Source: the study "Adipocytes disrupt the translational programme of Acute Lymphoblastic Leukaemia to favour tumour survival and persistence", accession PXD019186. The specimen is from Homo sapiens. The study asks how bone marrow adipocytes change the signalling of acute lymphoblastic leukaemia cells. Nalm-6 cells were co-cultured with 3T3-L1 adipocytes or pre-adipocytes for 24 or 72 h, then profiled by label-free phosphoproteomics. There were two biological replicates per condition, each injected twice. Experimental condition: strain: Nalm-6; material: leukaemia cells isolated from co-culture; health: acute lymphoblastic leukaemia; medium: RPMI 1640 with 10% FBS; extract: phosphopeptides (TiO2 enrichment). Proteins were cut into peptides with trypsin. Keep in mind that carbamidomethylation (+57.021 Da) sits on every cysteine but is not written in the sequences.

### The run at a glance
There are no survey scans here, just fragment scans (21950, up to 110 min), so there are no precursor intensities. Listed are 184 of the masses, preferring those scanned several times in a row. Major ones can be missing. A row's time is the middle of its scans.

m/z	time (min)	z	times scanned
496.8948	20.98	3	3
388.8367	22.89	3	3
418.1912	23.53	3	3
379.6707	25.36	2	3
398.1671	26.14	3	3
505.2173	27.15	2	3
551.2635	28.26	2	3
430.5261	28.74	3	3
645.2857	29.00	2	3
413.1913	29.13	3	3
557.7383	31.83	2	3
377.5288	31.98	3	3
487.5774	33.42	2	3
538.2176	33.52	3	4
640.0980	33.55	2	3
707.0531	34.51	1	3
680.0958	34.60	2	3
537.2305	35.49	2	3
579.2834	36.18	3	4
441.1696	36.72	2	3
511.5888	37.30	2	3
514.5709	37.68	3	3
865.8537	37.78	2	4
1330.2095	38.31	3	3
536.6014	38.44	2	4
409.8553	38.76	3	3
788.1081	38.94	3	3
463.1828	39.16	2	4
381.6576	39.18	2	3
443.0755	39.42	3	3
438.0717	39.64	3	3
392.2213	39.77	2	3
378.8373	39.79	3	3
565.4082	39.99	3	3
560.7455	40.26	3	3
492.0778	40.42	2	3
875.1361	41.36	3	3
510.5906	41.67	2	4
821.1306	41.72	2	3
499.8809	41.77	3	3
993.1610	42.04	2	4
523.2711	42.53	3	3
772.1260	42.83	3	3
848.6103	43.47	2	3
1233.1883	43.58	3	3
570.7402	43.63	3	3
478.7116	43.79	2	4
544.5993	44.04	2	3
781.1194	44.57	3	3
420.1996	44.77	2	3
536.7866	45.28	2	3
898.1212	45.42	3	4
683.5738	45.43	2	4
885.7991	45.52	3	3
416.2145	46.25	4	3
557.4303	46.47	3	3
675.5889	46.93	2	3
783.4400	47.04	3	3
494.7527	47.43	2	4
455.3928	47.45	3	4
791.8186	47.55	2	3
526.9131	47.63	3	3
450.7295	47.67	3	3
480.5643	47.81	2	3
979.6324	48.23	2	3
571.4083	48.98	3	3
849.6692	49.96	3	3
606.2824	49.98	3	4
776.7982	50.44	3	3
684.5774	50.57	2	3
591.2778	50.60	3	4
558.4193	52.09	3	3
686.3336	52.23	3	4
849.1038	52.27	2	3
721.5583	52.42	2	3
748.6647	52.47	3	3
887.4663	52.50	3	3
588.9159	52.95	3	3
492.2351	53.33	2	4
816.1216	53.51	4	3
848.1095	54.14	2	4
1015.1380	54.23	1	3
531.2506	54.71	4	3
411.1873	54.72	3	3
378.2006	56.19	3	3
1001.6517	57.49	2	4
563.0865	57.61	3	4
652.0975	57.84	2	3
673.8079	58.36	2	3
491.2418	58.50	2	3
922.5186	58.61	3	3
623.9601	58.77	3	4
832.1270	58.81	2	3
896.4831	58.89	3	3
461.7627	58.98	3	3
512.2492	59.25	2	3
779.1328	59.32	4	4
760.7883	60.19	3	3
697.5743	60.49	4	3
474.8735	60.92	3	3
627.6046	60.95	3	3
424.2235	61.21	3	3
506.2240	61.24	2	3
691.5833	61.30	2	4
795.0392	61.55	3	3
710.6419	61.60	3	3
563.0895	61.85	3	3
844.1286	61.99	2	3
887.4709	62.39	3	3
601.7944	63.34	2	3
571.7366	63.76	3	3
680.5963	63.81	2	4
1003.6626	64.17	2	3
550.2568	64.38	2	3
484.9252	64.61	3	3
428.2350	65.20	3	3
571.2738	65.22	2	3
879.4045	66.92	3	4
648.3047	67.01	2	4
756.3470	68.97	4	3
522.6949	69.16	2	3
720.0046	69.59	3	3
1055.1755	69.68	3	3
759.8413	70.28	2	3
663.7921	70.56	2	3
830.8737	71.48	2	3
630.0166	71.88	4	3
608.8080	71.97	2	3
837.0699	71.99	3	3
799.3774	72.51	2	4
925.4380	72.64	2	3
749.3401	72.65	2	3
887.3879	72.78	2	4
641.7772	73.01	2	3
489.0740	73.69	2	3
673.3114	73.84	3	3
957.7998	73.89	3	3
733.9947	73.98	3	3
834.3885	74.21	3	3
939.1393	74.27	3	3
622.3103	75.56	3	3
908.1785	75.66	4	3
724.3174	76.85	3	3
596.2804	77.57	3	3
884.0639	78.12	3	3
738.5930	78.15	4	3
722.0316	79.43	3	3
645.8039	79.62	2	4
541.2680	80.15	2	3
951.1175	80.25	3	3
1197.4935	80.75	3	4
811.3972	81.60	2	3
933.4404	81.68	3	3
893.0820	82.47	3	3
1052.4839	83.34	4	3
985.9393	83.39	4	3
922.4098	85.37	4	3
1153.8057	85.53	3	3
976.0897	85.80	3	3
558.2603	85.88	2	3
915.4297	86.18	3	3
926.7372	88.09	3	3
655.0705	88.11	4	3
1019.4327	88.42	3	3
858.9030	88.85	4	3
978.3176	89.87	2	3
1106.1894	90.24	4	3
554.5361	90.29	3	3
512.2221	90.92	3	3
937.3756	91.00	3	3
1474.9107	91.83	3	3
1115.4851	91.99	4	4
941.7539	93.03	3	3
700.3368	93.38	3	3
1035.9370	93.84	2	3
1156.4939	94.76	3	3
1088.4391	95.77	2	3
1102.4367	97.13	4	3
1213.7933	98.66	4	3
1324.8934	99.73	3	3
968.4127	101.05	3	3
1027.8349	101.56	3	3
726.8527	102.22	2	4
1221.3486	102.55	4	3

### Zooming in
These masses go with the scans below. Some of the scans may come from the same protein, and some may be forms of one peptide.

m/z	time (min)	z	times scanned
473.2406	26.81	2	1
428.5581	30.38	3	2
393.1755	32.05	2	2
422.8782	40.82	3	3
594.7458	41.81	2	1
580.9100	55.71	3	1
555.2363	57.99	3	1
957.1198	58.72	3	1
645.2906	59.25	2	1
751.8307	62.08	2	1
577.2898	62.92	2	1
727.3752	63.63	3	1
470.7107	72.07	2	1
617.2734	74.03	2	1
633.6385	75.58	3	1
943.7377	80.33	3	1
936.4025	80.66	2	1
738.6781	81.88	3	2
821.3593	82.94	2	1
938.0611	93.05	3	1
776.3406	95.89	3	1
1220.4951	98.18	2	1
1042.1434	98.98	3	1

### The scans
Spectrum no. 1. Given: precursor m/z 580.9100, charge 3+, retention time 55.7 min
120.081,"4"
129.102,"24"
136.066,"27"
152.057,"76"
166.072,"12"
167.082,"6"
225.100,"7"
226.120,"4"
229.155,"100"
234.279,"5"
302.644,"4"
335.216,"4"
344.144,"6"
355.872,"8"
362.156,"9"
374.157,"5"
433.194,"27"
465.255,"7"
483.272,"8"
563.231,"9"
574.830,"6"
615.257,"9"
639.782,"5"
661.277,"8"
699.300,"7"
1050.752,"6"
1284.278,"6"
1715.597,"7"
Candidate: SHHAPMS(+79.97)PGSSGGGGQPL (70%); alternatively SHHAPMSPGS(+79.97)SGGGGQPL (10%); alternatively SHHAPMSPGSS(+79.97)GGGGQPL (10%)
Source protein: AT-rich interactive domain-containing protein 1A (ARID1A, O14497)
Fragment annotation under the best match: 229.155 [y2+], 433.194 [b4+], 362.156 [b3+], 615.257 [b14-H3PO4++], 661.277 [b6+], 225.100 [b2+], 344.144 [b3-H2O+], 226.120 [int(QP)]

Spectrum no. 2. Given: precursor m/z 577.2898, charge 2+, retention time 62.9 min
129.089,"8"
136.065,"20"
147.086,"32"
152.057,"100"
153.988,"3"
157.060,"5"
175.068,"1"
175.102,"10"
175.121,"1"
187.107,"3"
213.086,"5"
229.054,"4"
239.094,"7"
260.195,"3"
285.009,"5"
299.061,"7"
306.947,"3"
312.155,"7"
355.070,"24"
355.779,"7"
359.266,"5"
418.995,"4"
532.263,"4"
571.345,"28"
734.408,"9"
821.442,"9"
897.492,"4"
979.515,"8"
Candidate: SSGTSYPDVLK (99%)
Source protein: Serine protease 1 (PRSS1, P00760, Bos taurus), a common contaminant
Fragment annotation: 571.345 [y5+], 734.408 [y6+], 821.442 [y7+], 979.515 [y9+], 312.155 [int(PDV)], 359.266 [y3+], 157.060 [b2-H2O+], 260.195 [y2+]

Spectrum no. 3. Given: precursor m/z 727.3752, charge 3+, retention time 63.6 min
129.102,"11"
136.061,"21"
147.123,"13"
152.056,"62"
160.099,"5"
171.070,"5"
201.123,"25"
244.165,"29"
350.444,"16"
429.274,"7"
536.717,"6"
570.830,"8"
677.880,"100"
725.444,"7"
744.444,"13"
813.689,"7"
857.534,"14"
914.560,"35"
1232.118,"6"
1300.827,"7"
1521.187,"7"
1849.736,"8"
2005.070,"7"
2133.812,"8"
Candidate: KPRPPPALGPEETSAS(+79.97)AGLPK (35%); alternatively KPRPPPALGPEETS(+79.97)ASAGLPK (35%); alternatively KPRPPPALGPEET(+79.97)SASAGLPK (20%)
Source protein: Protein SET (SET, Q01105)
Fragment annotation under the best match: 914.560 [b9+], 244.165 [y2+], 857.534 [b8+], 744.444 [b7+], 129.102 [y1-H2O+], 570.830 [b11++], 429.274 [b8++]

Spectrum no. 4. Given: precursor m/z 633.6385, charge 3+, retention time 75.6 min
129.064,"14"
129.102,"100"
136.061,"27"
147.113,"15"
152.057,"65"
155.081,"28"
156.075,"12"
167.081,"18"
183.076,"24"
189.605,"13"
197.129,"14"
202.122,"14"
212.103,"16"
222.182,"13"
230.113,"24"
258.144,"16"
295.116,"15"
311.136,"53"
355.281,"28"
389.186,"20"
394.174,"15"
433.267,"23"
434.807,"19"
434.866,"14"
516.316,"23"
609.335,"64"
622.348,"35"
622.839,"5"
Candidate: (-17.03)-QAQTQTS(+79.97)PEHLVLQQK (70%); alternatively (-17.03)-QAQTQT(+79.97)SPEHLVLQQK (10%); alternatively (-17.03)-QAQT(+79.97)QTSPEHLVLQQK (5%)
Source protein: Cip1-interacting zinc finger protein (CIZ1, Q9ULV3)
Fragment annotation under the best match: 129.102 [y1-H2O+], 311.136 [b3+], 155.081 [a2+], 183.076 [b2+], 516.316 [y4+], 433.267 [y7++], 258.144 [y2-NH3+], 394.174 [b4-H2O+], 147.113 [y1+], 202.122 [y3++]

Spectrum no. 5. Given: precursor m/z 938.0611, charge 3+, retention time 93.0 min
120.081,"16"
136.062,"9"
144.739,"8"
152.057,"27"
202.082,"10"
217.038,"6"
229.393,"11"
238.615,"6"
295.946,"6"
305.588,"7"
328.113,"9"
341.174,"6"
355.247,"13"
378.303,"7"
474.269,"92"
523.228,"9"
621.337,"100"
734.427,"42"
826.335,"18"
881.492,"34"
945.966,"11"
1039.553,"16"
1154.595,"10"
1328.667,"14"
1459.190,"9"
Candidate: (-17.03)-QGS(+79.97)RESTDGSTNSNSSDGTFIFPTTR (45%); alternatively (-17.03)-QGSRES(+79.97)TDGSTNSNSSDGTFIFPTTR (15%); alternatively (-17.03)-QGSREST(+79.97)DGSTNSNSSDGTFIFPTTR (5%); alternatively (-17.03)-QGSRESTDGS(+79.97)TNSNSSDGTFIFPTTR (5%)
Source protein: Regulating synaptic membrane exocytosis protein 3 (RIMS3, Q9UJD0), if the peptide is right
Fragment annotation under the best match: 621.337 [y5+], 474.269 [y4+], 734.427 [y6+], 881.492 [y7+], 826.335 [b8-H3PO4+], 1039.553 [y9+], 120.081 [imm. F], 1328.667 [y12+], 202.082 [int(NS)], 1154.595 [y10+], 523.228 [b5-H3PO4+]

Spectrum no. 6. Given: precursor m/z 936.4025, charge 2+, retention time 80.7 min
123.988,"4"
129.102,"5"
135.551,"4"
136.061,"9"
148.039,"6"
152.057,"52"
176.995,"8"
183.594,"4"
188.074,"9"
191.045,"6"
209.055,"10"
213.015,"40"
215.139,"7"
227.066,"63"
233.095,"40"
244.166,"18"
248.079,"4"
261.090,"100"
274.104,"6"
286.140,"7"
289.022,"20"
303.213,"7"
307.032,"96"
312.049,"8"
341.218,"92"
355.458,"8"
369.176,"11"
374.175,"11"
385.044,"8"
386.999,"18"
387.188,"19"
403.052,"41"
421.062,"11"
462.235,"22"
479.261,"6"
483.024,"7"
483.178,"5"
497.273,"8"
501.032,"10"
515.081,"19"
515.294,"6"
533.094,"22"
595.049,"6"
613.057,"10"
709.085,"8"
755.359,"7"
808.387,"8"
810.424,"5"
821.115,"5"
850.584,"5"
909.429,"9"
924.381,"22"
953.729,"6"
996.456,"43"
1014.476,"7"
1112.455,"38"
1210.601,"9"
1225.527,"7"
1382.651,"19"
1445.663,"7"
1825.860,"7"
Candidate: MEIGDTLSTAEESS(+79.97)PPK (75%); alternatively MEIGDTLSTAEES(+79.97)SPPK (20%)
Source protein: Histone-lysine N-methyltransferase SETD2 (SETD2, Q9BYW2)
Fragment annotation under the best match: 261.090 [b2+], 341.218 [y3+], 233.095 [a2+], 1112.455 [y10+], 924.381 [y8+], 387.188 [int(IGDT)], 244.166 [y2+], 374.175 [b3+], 497.273 [y5-H3PO4+], 1014.476 [y10-H3PO4+], 1225.527 [y11+], 755.359 [y7-H3PO4+], 286.140 [int(IGD)], 274.104 [int(GDT)], 129.102 [y1-H2O+]

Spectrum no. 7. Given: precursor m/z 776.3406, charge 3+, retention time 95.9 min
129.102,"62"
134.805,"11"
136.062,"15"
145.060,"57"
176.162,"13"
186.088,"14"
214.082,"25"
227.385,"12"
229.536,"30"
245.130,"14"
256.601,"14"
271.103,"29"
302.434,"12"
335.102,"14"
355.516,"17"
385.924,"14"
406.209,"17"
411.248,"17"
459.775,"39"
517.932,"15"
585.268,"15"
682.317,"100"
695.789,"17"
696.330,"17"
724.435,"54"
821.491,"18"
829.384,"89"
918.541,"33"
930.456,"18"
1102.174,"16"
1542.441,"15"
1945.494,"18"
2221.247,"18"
Candidate: SGSSS(+79.97)PDSEITELKFPSINHD (45%); alternatively SGSSSPDSEIT(+79.97)ELKFPSINHD (15%); alternatively SGS(+79.97)SSPDSEITELKFPSINHD (10%); alternatively SGSSSPDS(+79.97)EITELKFPSINHD (10%)
Source protein: CTP synthase 1 (CTPS1, P17812), if the peptide is right
Fragment annotation under the best match: 682.317 [y6+], 829.384 [y7+], 145.060 [b2+], 271.103 [y2+], 214.082 [b3-H2O+], 585.268 [y5+]

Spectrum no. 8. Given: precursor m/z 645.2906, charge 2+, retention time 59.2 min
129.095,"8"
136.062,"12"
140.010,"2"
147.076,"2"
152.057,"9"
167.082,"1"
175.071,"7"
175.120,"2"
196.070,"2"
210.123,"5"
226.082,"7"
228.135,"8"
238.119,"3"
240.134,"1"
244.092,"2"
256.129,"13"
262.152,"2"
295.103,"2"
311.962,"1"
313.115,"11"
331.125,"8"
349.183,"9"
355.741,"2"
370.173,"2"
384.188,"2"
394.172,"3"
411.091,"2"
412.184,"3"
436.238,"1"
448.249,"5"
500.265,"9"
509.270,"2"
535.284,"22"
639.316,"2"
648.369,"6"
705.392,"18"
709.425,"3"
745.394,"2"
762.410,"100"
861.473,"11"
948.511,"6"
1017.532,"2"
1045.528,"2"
Candidate: SSS(+79.97)SVGGLSVSSR (95%)
Source protein: Dedicator of cytokinesis protein 2 (DOCK2, Q92608)
Fragment annotation: 762.410 [y8+], 535.284 [y5+], 705.392 [y7+], 861.473 [y9+], 349.183 [y3+], 228.135 [int(GGL)], 331.125 [b4-H3PO4+], 175.071 [b2+], 948.511 [y10+], 648.369 [y6+], 448.249 [y4+], 1017.532 [y11-H3PO4+], 262.152 [y2+], 147.076 [a2+], 509.270 [y11-H3PO4++], 175.120 [y1+], 745.394 [y8-NH3+], 244.092 [b3-H3PO4+], 411.091 [b4-H2O+]

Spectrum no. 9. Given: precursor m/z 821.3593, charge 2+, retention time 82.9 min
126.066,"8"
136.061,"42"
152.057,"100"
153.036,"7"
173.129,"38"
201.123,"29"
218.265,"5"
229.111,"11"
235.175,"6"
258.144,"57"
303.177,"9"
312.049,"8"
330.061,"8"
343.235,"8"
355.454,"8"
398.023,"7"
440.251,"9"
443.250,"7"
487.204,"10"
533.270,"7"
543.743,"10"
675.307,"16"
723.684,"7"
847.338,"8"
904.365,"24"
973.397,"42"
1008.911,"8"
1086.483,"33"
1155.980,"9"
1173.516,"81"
Candidate: SLGLSLS(+79.97)GGDQEDAGR (99%)
Source protein: N-acetyl-D-glucosamine kinase (NAGK, Q9UJ70)
Fragment annotation: 1173.516 [y12-H3PO4+], 258.144 [b3+], 973.397 [y10-H3PO4+], 173.129 [a2+], 1086.483 [y11-H3PO4+], 201.123 [b2+], 904.365 [y9+], 675.307 [y6+], 543.743 [y11-H3PO4++], 487.204 [y10-H3PO4++], 440.251 [b5-H2O+], 303.177 [y3+]

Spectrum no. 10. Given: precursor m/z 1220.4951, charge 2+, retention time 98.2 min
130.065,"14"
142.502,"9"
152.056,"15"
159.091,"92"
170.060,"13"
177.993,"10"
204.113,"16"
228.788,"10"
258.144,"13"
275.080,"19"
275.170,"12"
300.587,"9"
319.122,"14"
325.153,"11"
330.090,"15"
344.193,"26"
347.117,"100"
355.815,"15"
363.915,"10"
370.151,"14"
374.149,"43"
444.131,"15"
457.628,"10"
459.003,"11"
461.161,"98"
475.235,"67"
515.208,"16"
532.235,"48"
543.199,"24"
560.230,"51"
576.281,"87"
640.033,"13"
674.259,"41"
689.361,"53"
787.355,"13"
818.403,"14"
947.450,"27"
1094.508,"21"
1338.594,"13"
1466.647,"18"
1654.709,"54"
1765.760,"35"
Candidate: WCNVQSTQDEFEELTMS(+79.97)QK (99%)
Source protein: Deoxycytidine kinase (DCK, P27707)
Fragment annotation: 347.117 [b2+], 461.161 [b3+], 159.091 [imm. W], 576.281 [y5-H3PO4+], 475.235 [y4-H3PO4+], 1654.709 [y14-H3PO4+], 689.361 [y6-H3PO4+], 560.230 [b4+], 532.235 [a4+], 374.149 [int(CNV)], 674.259 [y5+], 947.450 [y8-H3PO4+], 344.193 [y3-H3PO4+], 543.199 [b4-NH3+], 1094.508 [y9-H3PO4+], 275.080 [int(CN)], 1466.647 [y12-H3PO4+], 444.131 [b3-NH3+], 319.122 [a2+], 818.403 [y7-H3PO4+], 1338.594 [y11-H3PO4+], 258.144 [y2-NH3+], 275.170 [y2+]

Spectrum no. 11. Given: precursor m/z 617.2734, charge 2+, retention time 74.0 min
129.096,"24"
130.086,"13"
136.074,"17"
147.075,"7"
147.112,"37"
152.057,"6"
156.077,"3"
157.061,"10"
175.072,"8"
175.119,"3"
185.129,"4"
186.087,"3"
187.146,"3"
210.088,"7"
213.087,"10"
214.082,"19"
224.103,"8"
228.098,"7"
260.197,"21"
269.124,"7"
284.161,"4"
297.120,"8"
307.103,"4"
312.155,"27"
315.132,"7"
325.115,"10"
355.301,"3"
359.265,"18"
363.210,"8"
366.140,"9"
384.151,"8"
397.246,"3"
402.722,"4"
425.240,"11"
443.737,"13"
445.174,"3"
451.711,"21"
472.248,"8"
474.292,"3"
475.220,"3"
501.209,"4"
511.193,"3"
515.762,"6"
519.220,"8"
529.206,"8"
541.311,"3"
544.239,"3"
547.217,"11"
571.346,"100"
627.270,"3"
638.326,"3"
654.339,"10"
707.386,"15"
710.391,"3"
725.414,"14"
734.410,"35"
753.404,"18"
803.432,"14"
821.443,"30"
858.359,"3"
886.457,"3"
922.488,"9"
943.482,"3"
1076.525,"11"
Relative to scan 2, the neutral mass is about 79.97 Da heavier. Recurring here: that scan's y2+, y3+, y5+, y6+ and y7+.
Candidate: SS(+79.97)GTSYPDVLK (65%); alternatively S(+79.97)SGTSYPDVLK (30%)
Source protein: Serine protease 1 (PRSS1, P00760, Bos taurus), a common contaminant
Fragment annotation under the best match: 571.346 [y5+], 147.112 [y1+], 734.410 [y6+], 821.443 [y7+], 312.155 [int(PDV)], 260.197 [y2+], 214.082 [b3-H3PO4+], 359.265 [y3+], 136.074 [imm. Y], 803.432 [y7-H2O+], 130.086 [y1-NH3+], 425.240 [int(PDVL)], 157.061 [b2-H3PO4+], 213.087 [int(PD)], 922.488 [y8+], 315.132 [b4-H3PO4+], 475.220 [int(YPDV)], 474.292 [y4+]

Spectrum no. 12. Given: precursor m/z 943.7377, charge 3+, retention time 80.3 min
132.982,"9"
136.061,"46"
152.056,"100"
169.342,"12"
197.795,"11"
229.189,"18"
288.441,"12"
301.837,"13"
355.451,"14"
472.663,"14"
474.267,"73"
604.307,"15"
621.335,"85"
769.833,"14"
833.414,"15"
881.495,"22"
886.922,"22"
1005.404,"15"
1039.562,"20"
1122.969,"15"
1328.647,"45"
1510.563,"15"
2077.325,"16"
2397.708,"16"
Candidate: QGSRES(+79.97)TDGSTNSNSSDGTFIFPTTR (10%); alternatively QGS(+79.97)RESTDGSTNSNSSDGTFIFPTTR (10%); alternatively QGSRESTDGS(+79.97)TNSNSSDGTFIFPTTR (10%); alternatively QGSREST(+79.97)DGSTNSNSSDGTFIFPTTR (5%)
Source protein: Regulating synaptic membrane exocytosis protein 3 (RIMS3, Q9UJD0), if the peptide is right
Fragment annotation under the best match: 621.335 [y5+], 474.267 [y4+], 1328.647 [y12+], 881.495 [y7+], 1039.562 [y9+], 604.307 [y5-NH3+]

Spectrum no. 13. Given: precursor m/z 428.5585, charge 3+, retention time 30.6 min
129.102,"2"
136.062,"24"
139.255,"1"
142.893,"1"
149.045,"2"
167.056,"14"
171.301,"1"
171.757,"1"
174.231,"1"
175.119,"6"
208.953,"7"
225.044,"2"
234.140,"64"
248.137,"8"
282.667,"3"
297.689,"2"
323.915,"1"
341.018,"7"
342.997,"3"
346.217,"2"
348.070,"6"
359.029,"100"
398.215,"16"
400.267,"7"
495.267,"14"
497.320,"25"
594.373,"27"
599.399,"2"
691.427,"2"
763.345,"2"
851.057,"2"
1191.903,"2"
Candidate: RTAS(+79.97)PPPPPKR (90%); alternatively RT(+79.97)ASPPPPPKR (5%)
Source protein: Serine/arginine repetitive matrix protein 1 (SRRM1, Q8IYB3)
Fragment annotation under the best match: 594.373 [y5+], 497.320 [y4+], 398.215 [b4-H3PO4+], 495.267 [b5-H3PO4+], 248.137 [b5-H3PO4++], 400.267 [y3+], 175.119 [y1+], 691.427 [y6+], 346.217 [y6++], 297.689 [y5++]

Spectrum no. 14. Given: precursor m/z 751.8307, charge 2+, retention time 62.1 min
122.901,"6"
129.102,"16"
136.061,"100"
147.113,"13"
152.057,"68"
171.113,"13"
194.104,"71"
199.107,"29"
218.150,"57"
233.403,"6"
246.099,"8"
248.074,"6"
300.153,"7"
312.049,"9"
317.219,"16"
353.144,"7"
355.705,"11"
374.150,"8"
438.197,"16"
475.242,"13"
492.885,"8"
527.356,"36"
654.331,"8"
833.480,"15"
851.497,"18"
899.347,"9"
Candidate: TPTSS(+79.97)PASS(+79.97)PLVAK (55%); alternatively TPTS(+79.97)SPASS(+79.97)PLVAK (20%); alternatively TPTSS(+79.97)PAS(+79.97)SPLVAK (15%); alternatively TPTS(+79.97)SPAS(+79.97)SPLVAK (5%)
Source protein: Ribosomal RNA processing protein 1 homolog B (RRP1B, Q14684)
Fragment annotation under the best match: 218.150 [y2+], 527.356 [y5+], 199.107 [b2+], 851.497 [y9-H3PO4+], 317.219 [y3+], 129.102 [y1-H2O+], 147.113 [y1+], 171.113 [a2+], 475.242 [y9++], 300.153 [b3+]

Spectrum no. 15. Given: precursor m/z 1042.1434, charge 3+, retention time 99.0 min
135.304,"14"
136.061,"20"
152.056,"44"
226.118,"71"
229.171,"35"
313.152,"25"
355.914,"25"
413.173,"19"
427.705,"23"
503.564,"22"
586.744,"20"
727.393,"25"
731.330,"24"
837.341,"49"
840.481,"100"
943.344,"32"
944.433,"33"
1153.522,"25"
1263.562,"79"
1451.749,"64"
Candidate: KPSLVSDLPWEGAAPQSPSFSGSEDSGS(+79.97)PK (40%); alternatively KPSLVSDLPWEGAAPQSPSFSGSEDS(+79.97)GSPK (10%); alternatively KPSLVSDLPWEGAAPQSPSFSGS(+79.97)EDSGSPK (5%)
Source protein: Beta-2-syntrophin (SNTB2, Q13425), if the peptide is right
Fragment annotation under the best match: 840.481 [b8+], 1263.562 [y13-H3PO4+], 226.118 [int(PQ)], 1451.749 [b14+], 837.341 [y16++], 943.344 [y9+], 313.152 [int(PQS)], 727.393 [b7+]

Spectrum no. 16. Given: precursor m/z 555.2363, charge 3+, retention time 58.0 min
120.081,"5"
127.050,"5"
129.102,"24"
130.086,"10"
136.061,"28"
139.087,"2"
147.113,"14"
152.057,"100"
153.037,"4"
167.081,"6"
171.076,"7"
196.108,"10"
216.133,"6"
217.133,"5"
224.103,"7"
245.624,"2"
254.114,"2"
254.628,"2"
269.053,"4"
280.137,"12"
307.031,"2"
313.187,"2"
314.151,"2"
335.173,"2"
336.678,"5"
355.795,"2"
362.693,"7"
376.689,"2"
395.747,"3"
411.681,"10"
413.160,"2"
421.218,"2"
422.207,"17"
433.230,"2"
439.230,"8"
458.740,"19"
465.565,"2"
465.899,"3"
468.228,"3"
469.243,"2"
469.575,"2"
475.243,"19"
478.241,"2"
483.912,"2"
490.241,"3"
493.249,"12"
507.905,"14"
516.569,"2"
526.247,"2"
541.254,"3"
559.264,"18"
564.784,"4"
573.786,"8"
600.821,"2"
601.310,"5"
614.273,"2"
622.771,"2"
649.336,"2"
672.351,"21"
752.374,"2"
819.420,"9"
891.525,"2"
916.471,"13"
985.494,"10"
Candidate: TS(+79.97)PSKS(+79.97)PFLHSGMK (90%); alternatively T(+79.97)SPSKS(+79.97)PFLHSGMK (10%)
Source protein: AT-rich interactive domain-containing protein 1A (ARID1A, O14497)
Fragment annotation under the best match: 129.102 [y1-H2O+], 672.351 [y6+], 458.740 [y8++], 559.264 [y5+], 422.207 [y4+], 147.113 [y1+], 916.471 [y8+], 493.249 [y9-H3PO4++], 280.137 [y5++], 130.086 [y1-NH3+], 985.494 [y9-H3PO4+], 819.420 [y7+], 171.076 [b2-H3PO4+], 336.678 [y6++], 120.081 [imm. F], 269.053 [b2+], 541.254 [y5-H2O+], 335.173 [y3+], 413.160 [int(HSGM)], 649.336 [y12-H3PO4++], 313.187 [int(PSK)]

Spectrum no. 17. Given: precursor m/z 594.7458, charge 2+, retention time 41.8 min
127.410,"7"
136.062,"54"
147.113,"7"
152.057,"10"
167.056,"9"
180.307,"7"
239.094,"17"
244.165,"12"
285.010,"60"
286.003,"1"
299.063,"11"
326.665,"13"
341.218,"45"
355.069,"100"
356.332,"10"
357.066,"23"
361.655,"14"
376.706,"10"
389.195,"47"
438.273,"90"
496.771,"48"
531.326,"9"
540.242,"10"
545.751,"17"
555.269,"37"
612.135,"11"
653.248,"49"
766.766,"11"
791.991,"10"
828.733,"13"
Candidate: RYS(+79.97)PS(+79.97)PPPK (95%)
Source protein: Serine/arginine repetitive matrix protein 1 (SRRM1, Q8IYB3)
Fragment annotation: 438.273 [y4+], 653.248 [b5-H3PO4+], 389.195 [b3-H3PO4+], 341.218 [y3+], 545.751 [precursor-H3PO4++], 244.165 [y2+], 147.113 [y1+]

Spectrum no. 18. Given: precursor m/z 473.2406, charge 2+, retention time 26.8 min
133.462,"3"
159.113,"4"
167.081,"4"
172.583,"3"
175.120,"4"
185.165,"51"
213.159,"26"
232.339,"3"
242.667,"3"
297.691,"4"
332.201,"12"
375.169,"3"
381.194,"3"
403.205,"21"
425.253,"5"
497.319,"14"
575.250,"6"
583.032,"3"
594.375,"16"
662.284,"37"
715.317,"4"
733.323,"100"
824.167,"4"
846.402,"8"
Candidate: VLASGDNNR (99%)
Source protein: Lysosomal phospholipase A and acyltransferase (PLA2G15, Q8NCC3)
Fragment annotation: 733.323 [y7+], 185.165 [a2+], 662.284 [y6+], 213.159 [b2+], 403.205 [y3+], 846.402 [y8+], 575.250 [y5+], 175.120 [y1+], 715.317 [y7-H2O+]

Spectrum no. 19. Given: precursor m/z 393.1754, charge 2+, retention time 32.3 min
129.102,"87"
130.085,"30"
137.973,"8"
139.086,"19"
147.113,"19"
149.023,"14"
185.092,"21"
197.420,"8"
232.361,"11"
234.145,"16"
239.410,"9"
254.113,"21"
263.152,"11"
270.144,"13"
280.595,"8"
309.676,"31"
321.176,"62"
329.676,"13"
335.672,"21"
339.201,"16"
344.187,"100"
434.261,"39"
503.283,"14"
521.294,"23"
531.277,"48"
Candidate: S(+79.97)PSLSSK (95%)
Source protein: Serine/arginine repetitive matrix protein 1 (SRRM1, Q8IYB3) (or a close relative)
Fragment annotation: 344.187 [precursor-H3PO4++], 129.102 [y1-H2O+], 321.176 [y3+], 434.261 [y4+], 309.676 [y6++], 130.085 [y1-NH3+], 521.294 [y5+], 254.113 [b3-H3PO4+], 185.092 [int(PS)], 147.113 [y1+], 234.145 [y2+], 503.283 [y5-H2O+]

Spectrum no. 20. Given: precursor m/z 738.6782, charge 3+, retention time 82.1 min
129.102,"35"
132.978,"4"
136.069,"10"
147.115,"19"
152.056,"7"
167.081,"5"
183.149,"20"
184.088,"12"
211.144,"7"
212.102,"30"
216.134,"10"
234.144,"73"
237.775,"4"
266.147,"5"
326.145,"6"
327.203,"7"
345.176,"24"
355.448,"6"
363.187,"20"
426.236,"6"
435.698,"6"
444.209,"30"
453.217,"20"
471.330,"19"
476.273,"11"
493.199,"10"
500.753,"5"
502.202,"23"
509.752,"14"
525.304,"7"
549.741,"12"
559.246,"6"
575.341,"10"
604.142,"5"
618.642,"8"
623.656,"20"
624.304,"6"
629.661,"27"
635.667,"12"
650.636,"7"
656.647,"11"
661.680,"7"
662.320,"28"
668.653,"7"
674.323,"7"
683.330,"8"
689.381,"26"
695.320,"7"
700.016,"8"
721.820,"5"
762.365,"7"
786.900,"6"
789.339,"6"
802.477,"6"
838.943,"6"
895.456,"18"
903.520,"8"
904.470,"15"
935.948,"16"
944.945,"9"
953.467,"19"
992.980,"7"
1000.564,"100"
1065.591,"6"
Candidate: LPNNS(+79.97)SRPST(+79.97)PTINVLESK (20%); alternatively LPNNSSRPS(+79.97)T(+79.97)PTINVLESK (20%); alternatively LPNNS(+79.97)SRPS(+79.97)TPTINVLESK (15%); alternatively LPNNSS(+79.97)RPST(+79.97)PTINVLESK (15%)
Source protein: Histone-lysine N-methyltransferase EZH2 (EZH2, Q15910), if the peptide is right
Fragment annotation under the best match: 1000.564 [y9+], 234.144 [y2+], 129.102 [y1-H2O+], 212.102 [int(PN)], 689.381 [y6+], 345.176 [y3-H2O+], 363.187 [y3+], 183.149 [a2+], 953.467 [y17-H3PO4++], 147.115 [y1+], 476.273 [y4+], 216.134 [y2-H2O+], 575.341 [y5+], 903.520 [y8+], 683.330 [y12++], 525.304 [int(PTINV)], 674.323 [y12-H2O++], 327.203 [int(INV)], 211.144 [b2+], 426.236 [int(PTIN)], 326.145 [int(PNN)], 802.477 [y7+]

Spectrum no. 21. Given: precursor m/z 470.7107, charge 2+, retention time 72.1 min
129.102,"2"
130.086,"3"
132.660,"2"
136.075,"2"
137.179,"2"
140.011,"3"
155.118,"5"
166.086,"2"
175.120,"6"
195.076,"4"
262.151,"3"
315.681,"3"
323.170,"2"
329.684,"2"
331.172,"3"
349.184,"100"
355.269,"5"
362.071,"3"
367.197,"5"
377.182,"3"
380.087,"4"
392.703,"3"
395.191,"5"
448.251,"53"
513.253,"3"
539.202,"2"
Candidate: (-17.03)-QTS(+79.97)LVSSR (55%); alternatively (-17.03)-QT(+79.97)SLVSSR (45%)
Source protein: SNW domain-containing protein 1 (SNW1, Q13573)
Fragment annotation under the best match: 349.184 [y3+], 448.251 [y4+], 175.120 [y1+], 395.191 [b4-H3PO4+], 195.076 [b2-H2O+], 380.087 [b3+], 315.681 [y6-H3PO4++], 262.151 [y2+], 331.172 [y3-H2O+]

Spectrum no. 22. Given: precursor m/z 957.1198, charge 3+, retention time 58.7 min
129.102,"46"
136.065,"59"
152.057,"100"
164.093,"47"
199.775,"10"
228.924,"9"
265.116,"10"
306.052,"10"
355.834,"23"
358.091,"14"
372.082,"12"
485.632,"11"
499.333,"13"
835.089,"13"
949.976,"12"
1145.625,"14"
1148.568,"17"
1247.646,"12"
Candidate: KVTGTEGSSSTLVDYTSTSSTGGS(+79.97)PVRK (30%); alternatively KVTGTEGSSSTLVDYTSTSS(+79.97)TGGSPVRK (5%)
Source protein: E3 ubiquitin-protein ligase RBBP6 (RBBP6, Q7Z6E9), if the peptide is right
Fragment annotation under the best match: 129.102 [y1-H2O+], 1148.568 [b12+], 499.333 [y4+], 1247.646 [b13+]

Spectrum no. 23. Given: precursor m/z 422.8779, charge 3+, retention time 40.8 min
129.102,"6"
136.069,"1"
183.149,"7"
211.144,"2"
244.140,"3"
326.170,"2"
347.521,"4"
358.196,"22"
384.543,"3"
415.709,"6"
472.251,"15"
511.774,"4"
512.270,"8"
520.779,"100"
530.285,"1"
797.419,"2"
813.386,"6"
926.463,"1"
Candidate: GDAPQRGSPEPR (60%)
Source protein: Isoform 2 of SKI family transcriptional corepressor 1 (SKOR1, P84550-2), if the peptide is right
Fragment annotation: 512.270 [y9++], 926.463 [y8+]

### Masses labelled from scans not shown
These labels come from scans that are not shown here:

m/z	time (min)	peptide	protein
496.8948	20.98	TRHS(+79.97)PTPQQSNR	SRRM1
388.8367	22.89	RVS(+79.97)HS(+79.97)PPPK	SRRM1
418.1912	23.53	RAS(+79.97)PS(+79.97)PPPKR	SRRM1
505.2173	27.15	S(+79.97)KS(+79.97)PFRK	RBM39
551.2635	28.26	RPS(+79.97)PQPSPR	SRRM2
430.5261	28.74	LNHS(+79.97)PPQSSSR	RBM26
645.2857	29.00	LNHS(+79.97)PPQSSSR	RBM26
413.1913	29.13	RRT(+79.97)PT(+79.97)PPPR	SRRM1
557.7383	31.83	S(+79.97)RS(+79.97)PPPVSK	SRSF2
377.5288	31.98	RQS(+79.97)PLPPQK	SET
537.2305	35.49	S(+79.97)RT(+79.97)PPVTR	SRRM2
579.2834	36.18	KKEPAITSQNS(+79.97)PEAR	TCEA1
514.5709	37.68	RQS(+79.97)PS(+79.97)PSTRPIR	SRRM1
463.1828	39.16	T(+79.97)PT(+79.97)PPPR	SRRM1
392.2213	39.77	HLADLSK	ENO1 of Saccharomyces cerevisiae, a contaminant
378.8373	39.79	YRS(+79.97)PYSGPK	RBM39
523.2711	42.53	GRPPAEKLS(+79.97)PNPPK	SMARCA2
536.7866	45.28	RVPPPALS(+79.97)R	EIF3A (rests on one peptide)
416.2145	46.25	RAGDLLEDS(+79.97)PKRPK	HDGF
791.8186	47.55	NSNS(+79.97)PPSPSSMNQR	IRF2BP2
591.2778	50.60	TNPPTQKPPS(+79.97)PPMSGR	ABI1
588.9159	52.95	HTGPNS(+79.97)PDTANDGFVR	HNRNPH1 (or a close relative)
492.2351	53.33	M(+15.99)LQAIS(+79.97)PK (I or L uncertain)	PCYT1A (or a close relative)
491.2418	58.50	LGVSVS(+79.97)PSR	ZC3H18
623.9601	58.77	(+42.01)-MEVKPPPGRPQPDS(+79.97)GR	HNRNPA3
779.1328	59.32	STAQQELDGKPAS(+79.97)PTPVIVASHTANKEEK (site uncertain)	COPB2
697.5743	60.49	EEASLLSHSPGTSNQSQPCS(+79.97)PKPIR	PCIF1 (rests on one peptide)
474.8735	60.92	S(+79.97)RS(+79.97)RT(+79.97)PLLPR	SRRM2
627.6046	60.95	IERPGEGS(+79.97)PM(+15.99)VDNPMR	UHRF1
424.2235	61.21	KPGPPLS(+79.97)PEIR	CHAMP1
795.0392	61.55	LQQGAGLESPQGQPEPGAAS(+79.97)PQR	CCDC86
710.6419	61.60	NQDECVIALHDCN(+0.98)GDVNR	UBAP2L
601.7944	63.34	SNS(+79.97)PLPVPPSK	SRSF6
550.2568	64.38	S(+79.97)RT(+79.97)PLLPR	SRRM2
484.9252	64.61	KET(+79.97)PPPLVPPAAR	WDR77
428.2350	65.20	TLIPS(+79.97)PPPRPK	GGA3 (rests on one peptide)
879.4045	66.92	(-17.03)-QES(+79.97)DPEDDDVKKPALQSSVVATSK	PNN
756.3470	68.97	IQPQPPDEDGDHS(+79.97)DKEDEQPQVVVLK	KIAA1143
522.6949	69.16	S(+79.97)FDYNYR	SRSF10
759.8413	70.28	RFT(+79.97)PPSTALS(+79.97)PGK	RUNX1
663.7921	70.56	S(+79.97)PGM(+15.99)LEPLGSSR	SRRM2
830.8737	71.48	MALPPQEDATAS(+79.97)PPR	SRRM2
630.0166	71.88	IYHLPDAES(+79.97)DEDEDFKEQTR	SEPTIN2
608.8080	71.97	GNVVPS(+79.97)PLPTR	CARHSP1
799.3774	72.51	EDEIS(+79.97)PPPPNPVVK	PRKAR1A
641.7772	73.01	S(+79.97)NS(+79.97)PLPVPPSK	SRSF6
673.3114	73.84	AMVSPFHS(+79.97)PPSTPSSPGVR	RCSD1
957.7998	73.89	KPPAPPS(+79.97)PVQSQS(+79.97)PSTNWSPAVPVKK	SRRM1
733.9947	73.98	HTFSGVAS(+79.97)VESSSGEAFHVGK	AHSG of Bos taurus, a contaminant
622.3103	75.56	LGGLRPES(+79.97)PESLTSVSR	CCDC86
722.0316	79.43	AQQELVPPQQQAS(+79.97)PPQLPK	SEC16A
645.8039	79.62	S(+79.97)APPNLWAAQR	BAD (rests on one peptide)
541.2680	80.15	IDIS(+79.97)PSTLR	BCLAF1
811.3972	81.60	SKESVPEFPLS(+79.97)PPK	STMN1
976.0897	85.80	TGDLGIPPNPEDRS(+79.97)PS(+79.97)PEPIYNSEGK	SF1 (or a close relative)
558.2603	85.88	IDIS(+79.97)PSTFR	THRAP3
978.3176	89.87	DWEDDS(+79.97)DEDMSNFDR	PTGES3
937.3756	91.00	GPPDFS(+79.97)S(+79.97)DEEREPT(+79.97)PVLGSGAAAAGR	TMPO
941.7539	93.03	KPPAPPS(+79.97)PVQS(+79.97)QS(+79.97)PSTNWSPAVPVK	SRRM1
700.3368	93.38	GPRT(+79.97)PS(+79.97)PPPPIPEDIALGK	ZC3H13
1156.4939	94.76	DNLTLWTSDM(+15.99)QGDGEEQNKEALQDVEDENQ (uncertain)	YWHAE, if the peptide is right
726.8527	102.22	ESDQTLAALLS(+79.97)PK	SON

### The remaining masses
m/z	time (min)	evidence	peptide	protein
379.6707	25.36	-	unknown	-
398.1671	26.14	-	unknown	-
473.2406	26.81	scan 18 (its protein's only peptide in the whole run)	VLASGDNNR	PLA2G15 (rests on one peptide)
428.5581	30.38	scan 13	RTAS(+79.97)PPPPPKR (site uncertain)	SRRM1
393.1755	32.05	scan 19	S(+79.97)PSLSSK	SRRM1 (or a close relative)
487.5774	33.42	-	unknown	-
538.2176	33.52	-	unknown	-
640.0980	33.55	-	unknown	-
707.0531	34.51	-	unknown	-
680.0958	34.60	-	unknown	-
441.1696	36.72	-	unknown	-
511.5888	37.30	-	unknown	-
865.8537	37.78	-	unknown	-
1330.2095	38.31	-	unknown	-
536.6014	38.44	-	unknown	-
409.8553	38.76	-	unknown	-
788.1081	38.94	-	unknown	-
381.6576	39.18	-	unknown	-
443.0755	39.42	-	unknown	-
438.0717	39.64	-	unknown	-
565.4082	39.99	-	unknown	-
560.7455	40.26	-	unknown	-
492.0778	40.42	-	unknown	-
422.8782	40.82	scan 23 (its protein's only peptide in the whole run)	GDAPQRGSPEPR (uncertain)	SKOR1, if the peptide is right (rests on one peptide)
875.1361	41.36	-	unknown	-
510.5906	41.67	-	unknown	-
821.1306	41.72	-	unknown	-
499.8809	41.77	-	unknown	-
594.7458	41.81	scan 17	RYS(+79.97)PS(+79.97)PPPK	SRRM1
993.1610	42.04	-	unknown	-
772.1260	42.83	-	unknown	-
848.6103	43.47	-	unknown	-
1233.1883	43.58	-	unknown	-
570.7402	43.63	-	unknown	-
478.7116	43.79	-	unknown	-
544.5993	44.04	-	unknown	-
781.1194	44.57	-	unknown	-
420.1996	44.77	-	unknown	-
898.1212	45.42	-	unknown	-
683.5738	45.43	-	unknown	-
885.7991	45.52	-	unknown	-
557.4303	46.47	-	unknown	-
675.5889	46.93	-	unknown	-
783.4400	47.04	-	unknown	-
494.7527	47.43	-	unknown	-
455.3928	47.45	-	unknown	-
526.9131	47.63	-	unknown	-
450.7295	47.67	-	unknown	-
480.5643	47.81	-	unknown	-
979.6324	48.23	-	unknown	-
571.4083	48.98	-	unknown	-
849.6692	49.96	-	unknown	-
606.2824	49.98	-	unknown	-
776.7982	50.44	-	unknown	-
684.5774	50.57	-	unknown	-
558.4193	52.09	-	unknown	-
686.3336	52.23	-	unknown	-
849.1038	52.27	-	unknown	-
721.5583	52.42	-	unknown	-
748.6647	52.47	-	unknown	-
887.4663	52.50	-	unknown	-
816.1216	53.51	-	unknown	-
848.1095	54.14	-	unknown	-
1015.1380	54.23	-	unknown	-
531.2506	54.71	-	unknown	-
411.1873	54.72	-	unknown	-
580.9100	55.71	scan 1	SHHAPMS(+79.97)PGSSGGGGQPL (site uncertain)	ARID1A
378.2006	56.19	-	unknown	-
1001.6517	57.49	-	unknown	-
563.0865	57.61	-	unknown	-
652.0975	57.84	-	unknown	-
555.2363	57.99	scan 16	TS(+79.97)PSKS(+79.97)PFLHSGMK (site uncertain)	ARID1A
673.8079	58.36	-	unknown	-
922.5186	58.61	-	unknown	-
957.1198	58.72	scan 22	KVTGTEGSSSTLVDYTSTSSTGGS(+79.97)PVRK (only a guess)	RBBP6, if the peptide is right
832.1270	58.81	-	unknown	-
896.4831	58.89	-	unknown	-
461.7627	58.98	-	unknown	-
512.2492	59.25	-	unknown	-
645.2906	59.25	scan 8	SSS(+79.97)SVGGLSVSSR	DOCK2
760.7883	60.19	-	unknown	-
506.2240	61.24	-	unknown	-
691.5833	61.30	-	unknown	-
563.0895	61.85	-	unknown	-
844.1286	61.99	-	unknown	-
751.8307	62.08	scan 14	TPTSS(+79.97)PASS(+79.97)PLVAK (site uncertain)	RRP1B
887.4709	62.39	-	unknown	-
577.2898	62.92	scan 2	SSGTSYPDVLK	PRSS1 of Bos taurus, a contaminant
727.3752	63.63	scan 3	KPRPPPALGPEETSAS(+79.97)AGLPK (site uncertain)	SET
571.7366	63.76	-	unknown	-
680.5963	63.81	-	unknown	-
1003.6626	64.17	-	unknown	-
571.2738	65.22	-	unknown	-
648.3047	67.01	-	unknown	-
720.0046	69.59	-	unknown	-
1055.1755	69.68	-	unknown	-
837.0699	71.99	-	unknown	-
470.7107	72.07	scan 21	(-17.03)-QTS(+79.97)LVSSR (site uncertain)	SNW1
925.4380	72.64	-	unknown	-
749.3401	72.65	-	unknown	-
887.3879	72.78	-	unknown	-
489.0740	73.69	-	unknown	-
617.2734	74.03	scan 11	SS(+79.97)GTSYPDVLK (site uncertain)	PRSS1 of Bos taurus, a contaminant
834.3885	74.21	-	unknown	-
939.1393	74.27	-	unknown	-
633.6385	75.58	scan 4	(-17.03)-QAQTQTS(+79.97)PEHLVLQQK (site uncertain)	CIZ1
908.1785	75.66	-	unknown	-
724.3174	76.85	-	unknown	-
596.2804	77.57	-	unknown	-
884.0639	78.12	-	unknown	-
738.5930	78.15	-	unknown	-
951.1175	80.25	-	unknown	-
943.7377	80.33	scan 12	QGSRES(+79.97)TDGSTNSNSSDGTFIFPTTR (only a guess)	RIMS3, if the peptide is right
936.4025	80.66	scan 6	MEIGDTLSTAEESS(+79.97)PPK (site uncertain)	SETD2
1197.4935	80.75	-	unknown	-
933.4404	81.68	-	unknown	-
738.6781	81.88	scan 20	LPNNS(+79.97)SRPST(+79.97)PTINVLESK (only a guess)	EZH2, if the peptide is right
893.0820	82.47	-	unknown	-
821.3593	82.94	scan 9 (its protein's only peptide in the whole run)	SLGLSLS(+79.97)GGDQEDAGR	NAGK (rests on one peptide)
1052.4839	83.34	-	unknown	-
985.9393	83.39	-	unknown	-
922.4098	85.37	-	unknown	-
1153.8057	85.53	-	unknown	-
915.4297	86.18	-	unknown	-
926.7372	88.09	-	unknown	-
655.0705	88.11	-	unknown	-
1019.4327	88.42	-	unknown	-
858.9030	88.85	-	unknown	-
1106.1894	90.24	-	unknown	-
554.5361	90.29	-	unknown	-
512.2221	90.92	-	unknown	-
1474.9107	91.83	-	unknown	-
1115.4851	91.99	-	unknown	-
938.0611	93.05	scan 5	(-17.03)-QGS(+79.97)RESTDGSTNSNSSDGTFIFPTTR (only a guess)	RIMS3, if the peptide is right
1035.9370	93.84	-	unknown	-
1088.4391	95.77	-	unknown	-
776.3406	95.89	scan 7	SGSSS(+79.97)PDSEITELKFPSINHD (only a guess)	CTPS1, if the peptide is right
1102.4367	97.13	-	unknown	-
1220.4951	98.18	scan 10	WCNVQSTQDEFEELTMS(+79.97)QK	DCK
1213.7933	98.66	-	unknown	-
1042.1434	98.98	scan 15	KPSLVSDLPWEGAAPQSPSFSGSEDSGS(+79.97)PK (only a guess)	SNTB2, if the peptide is right
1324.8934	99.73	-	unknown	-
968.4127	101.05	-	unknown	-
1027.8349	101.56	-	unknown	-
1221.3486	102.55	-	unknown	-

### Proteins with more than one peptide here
- Scans 1 and 16: 2 peptides of AT-rich interactive domain-containing protein 1A (ARID1A, O14497). These scans cover residues 357-374 and 1599-1612 of its 2285 residues.
- Scans 13, 17 and 19: 3 peptides of Serine/arginine repetitive matrix protein 1 (SRRM1, Q8IYB3). These scans cover residues 603-611, 613-623 and 653-659 of its 904 residues. 1 of the peptides could also come from a close relative.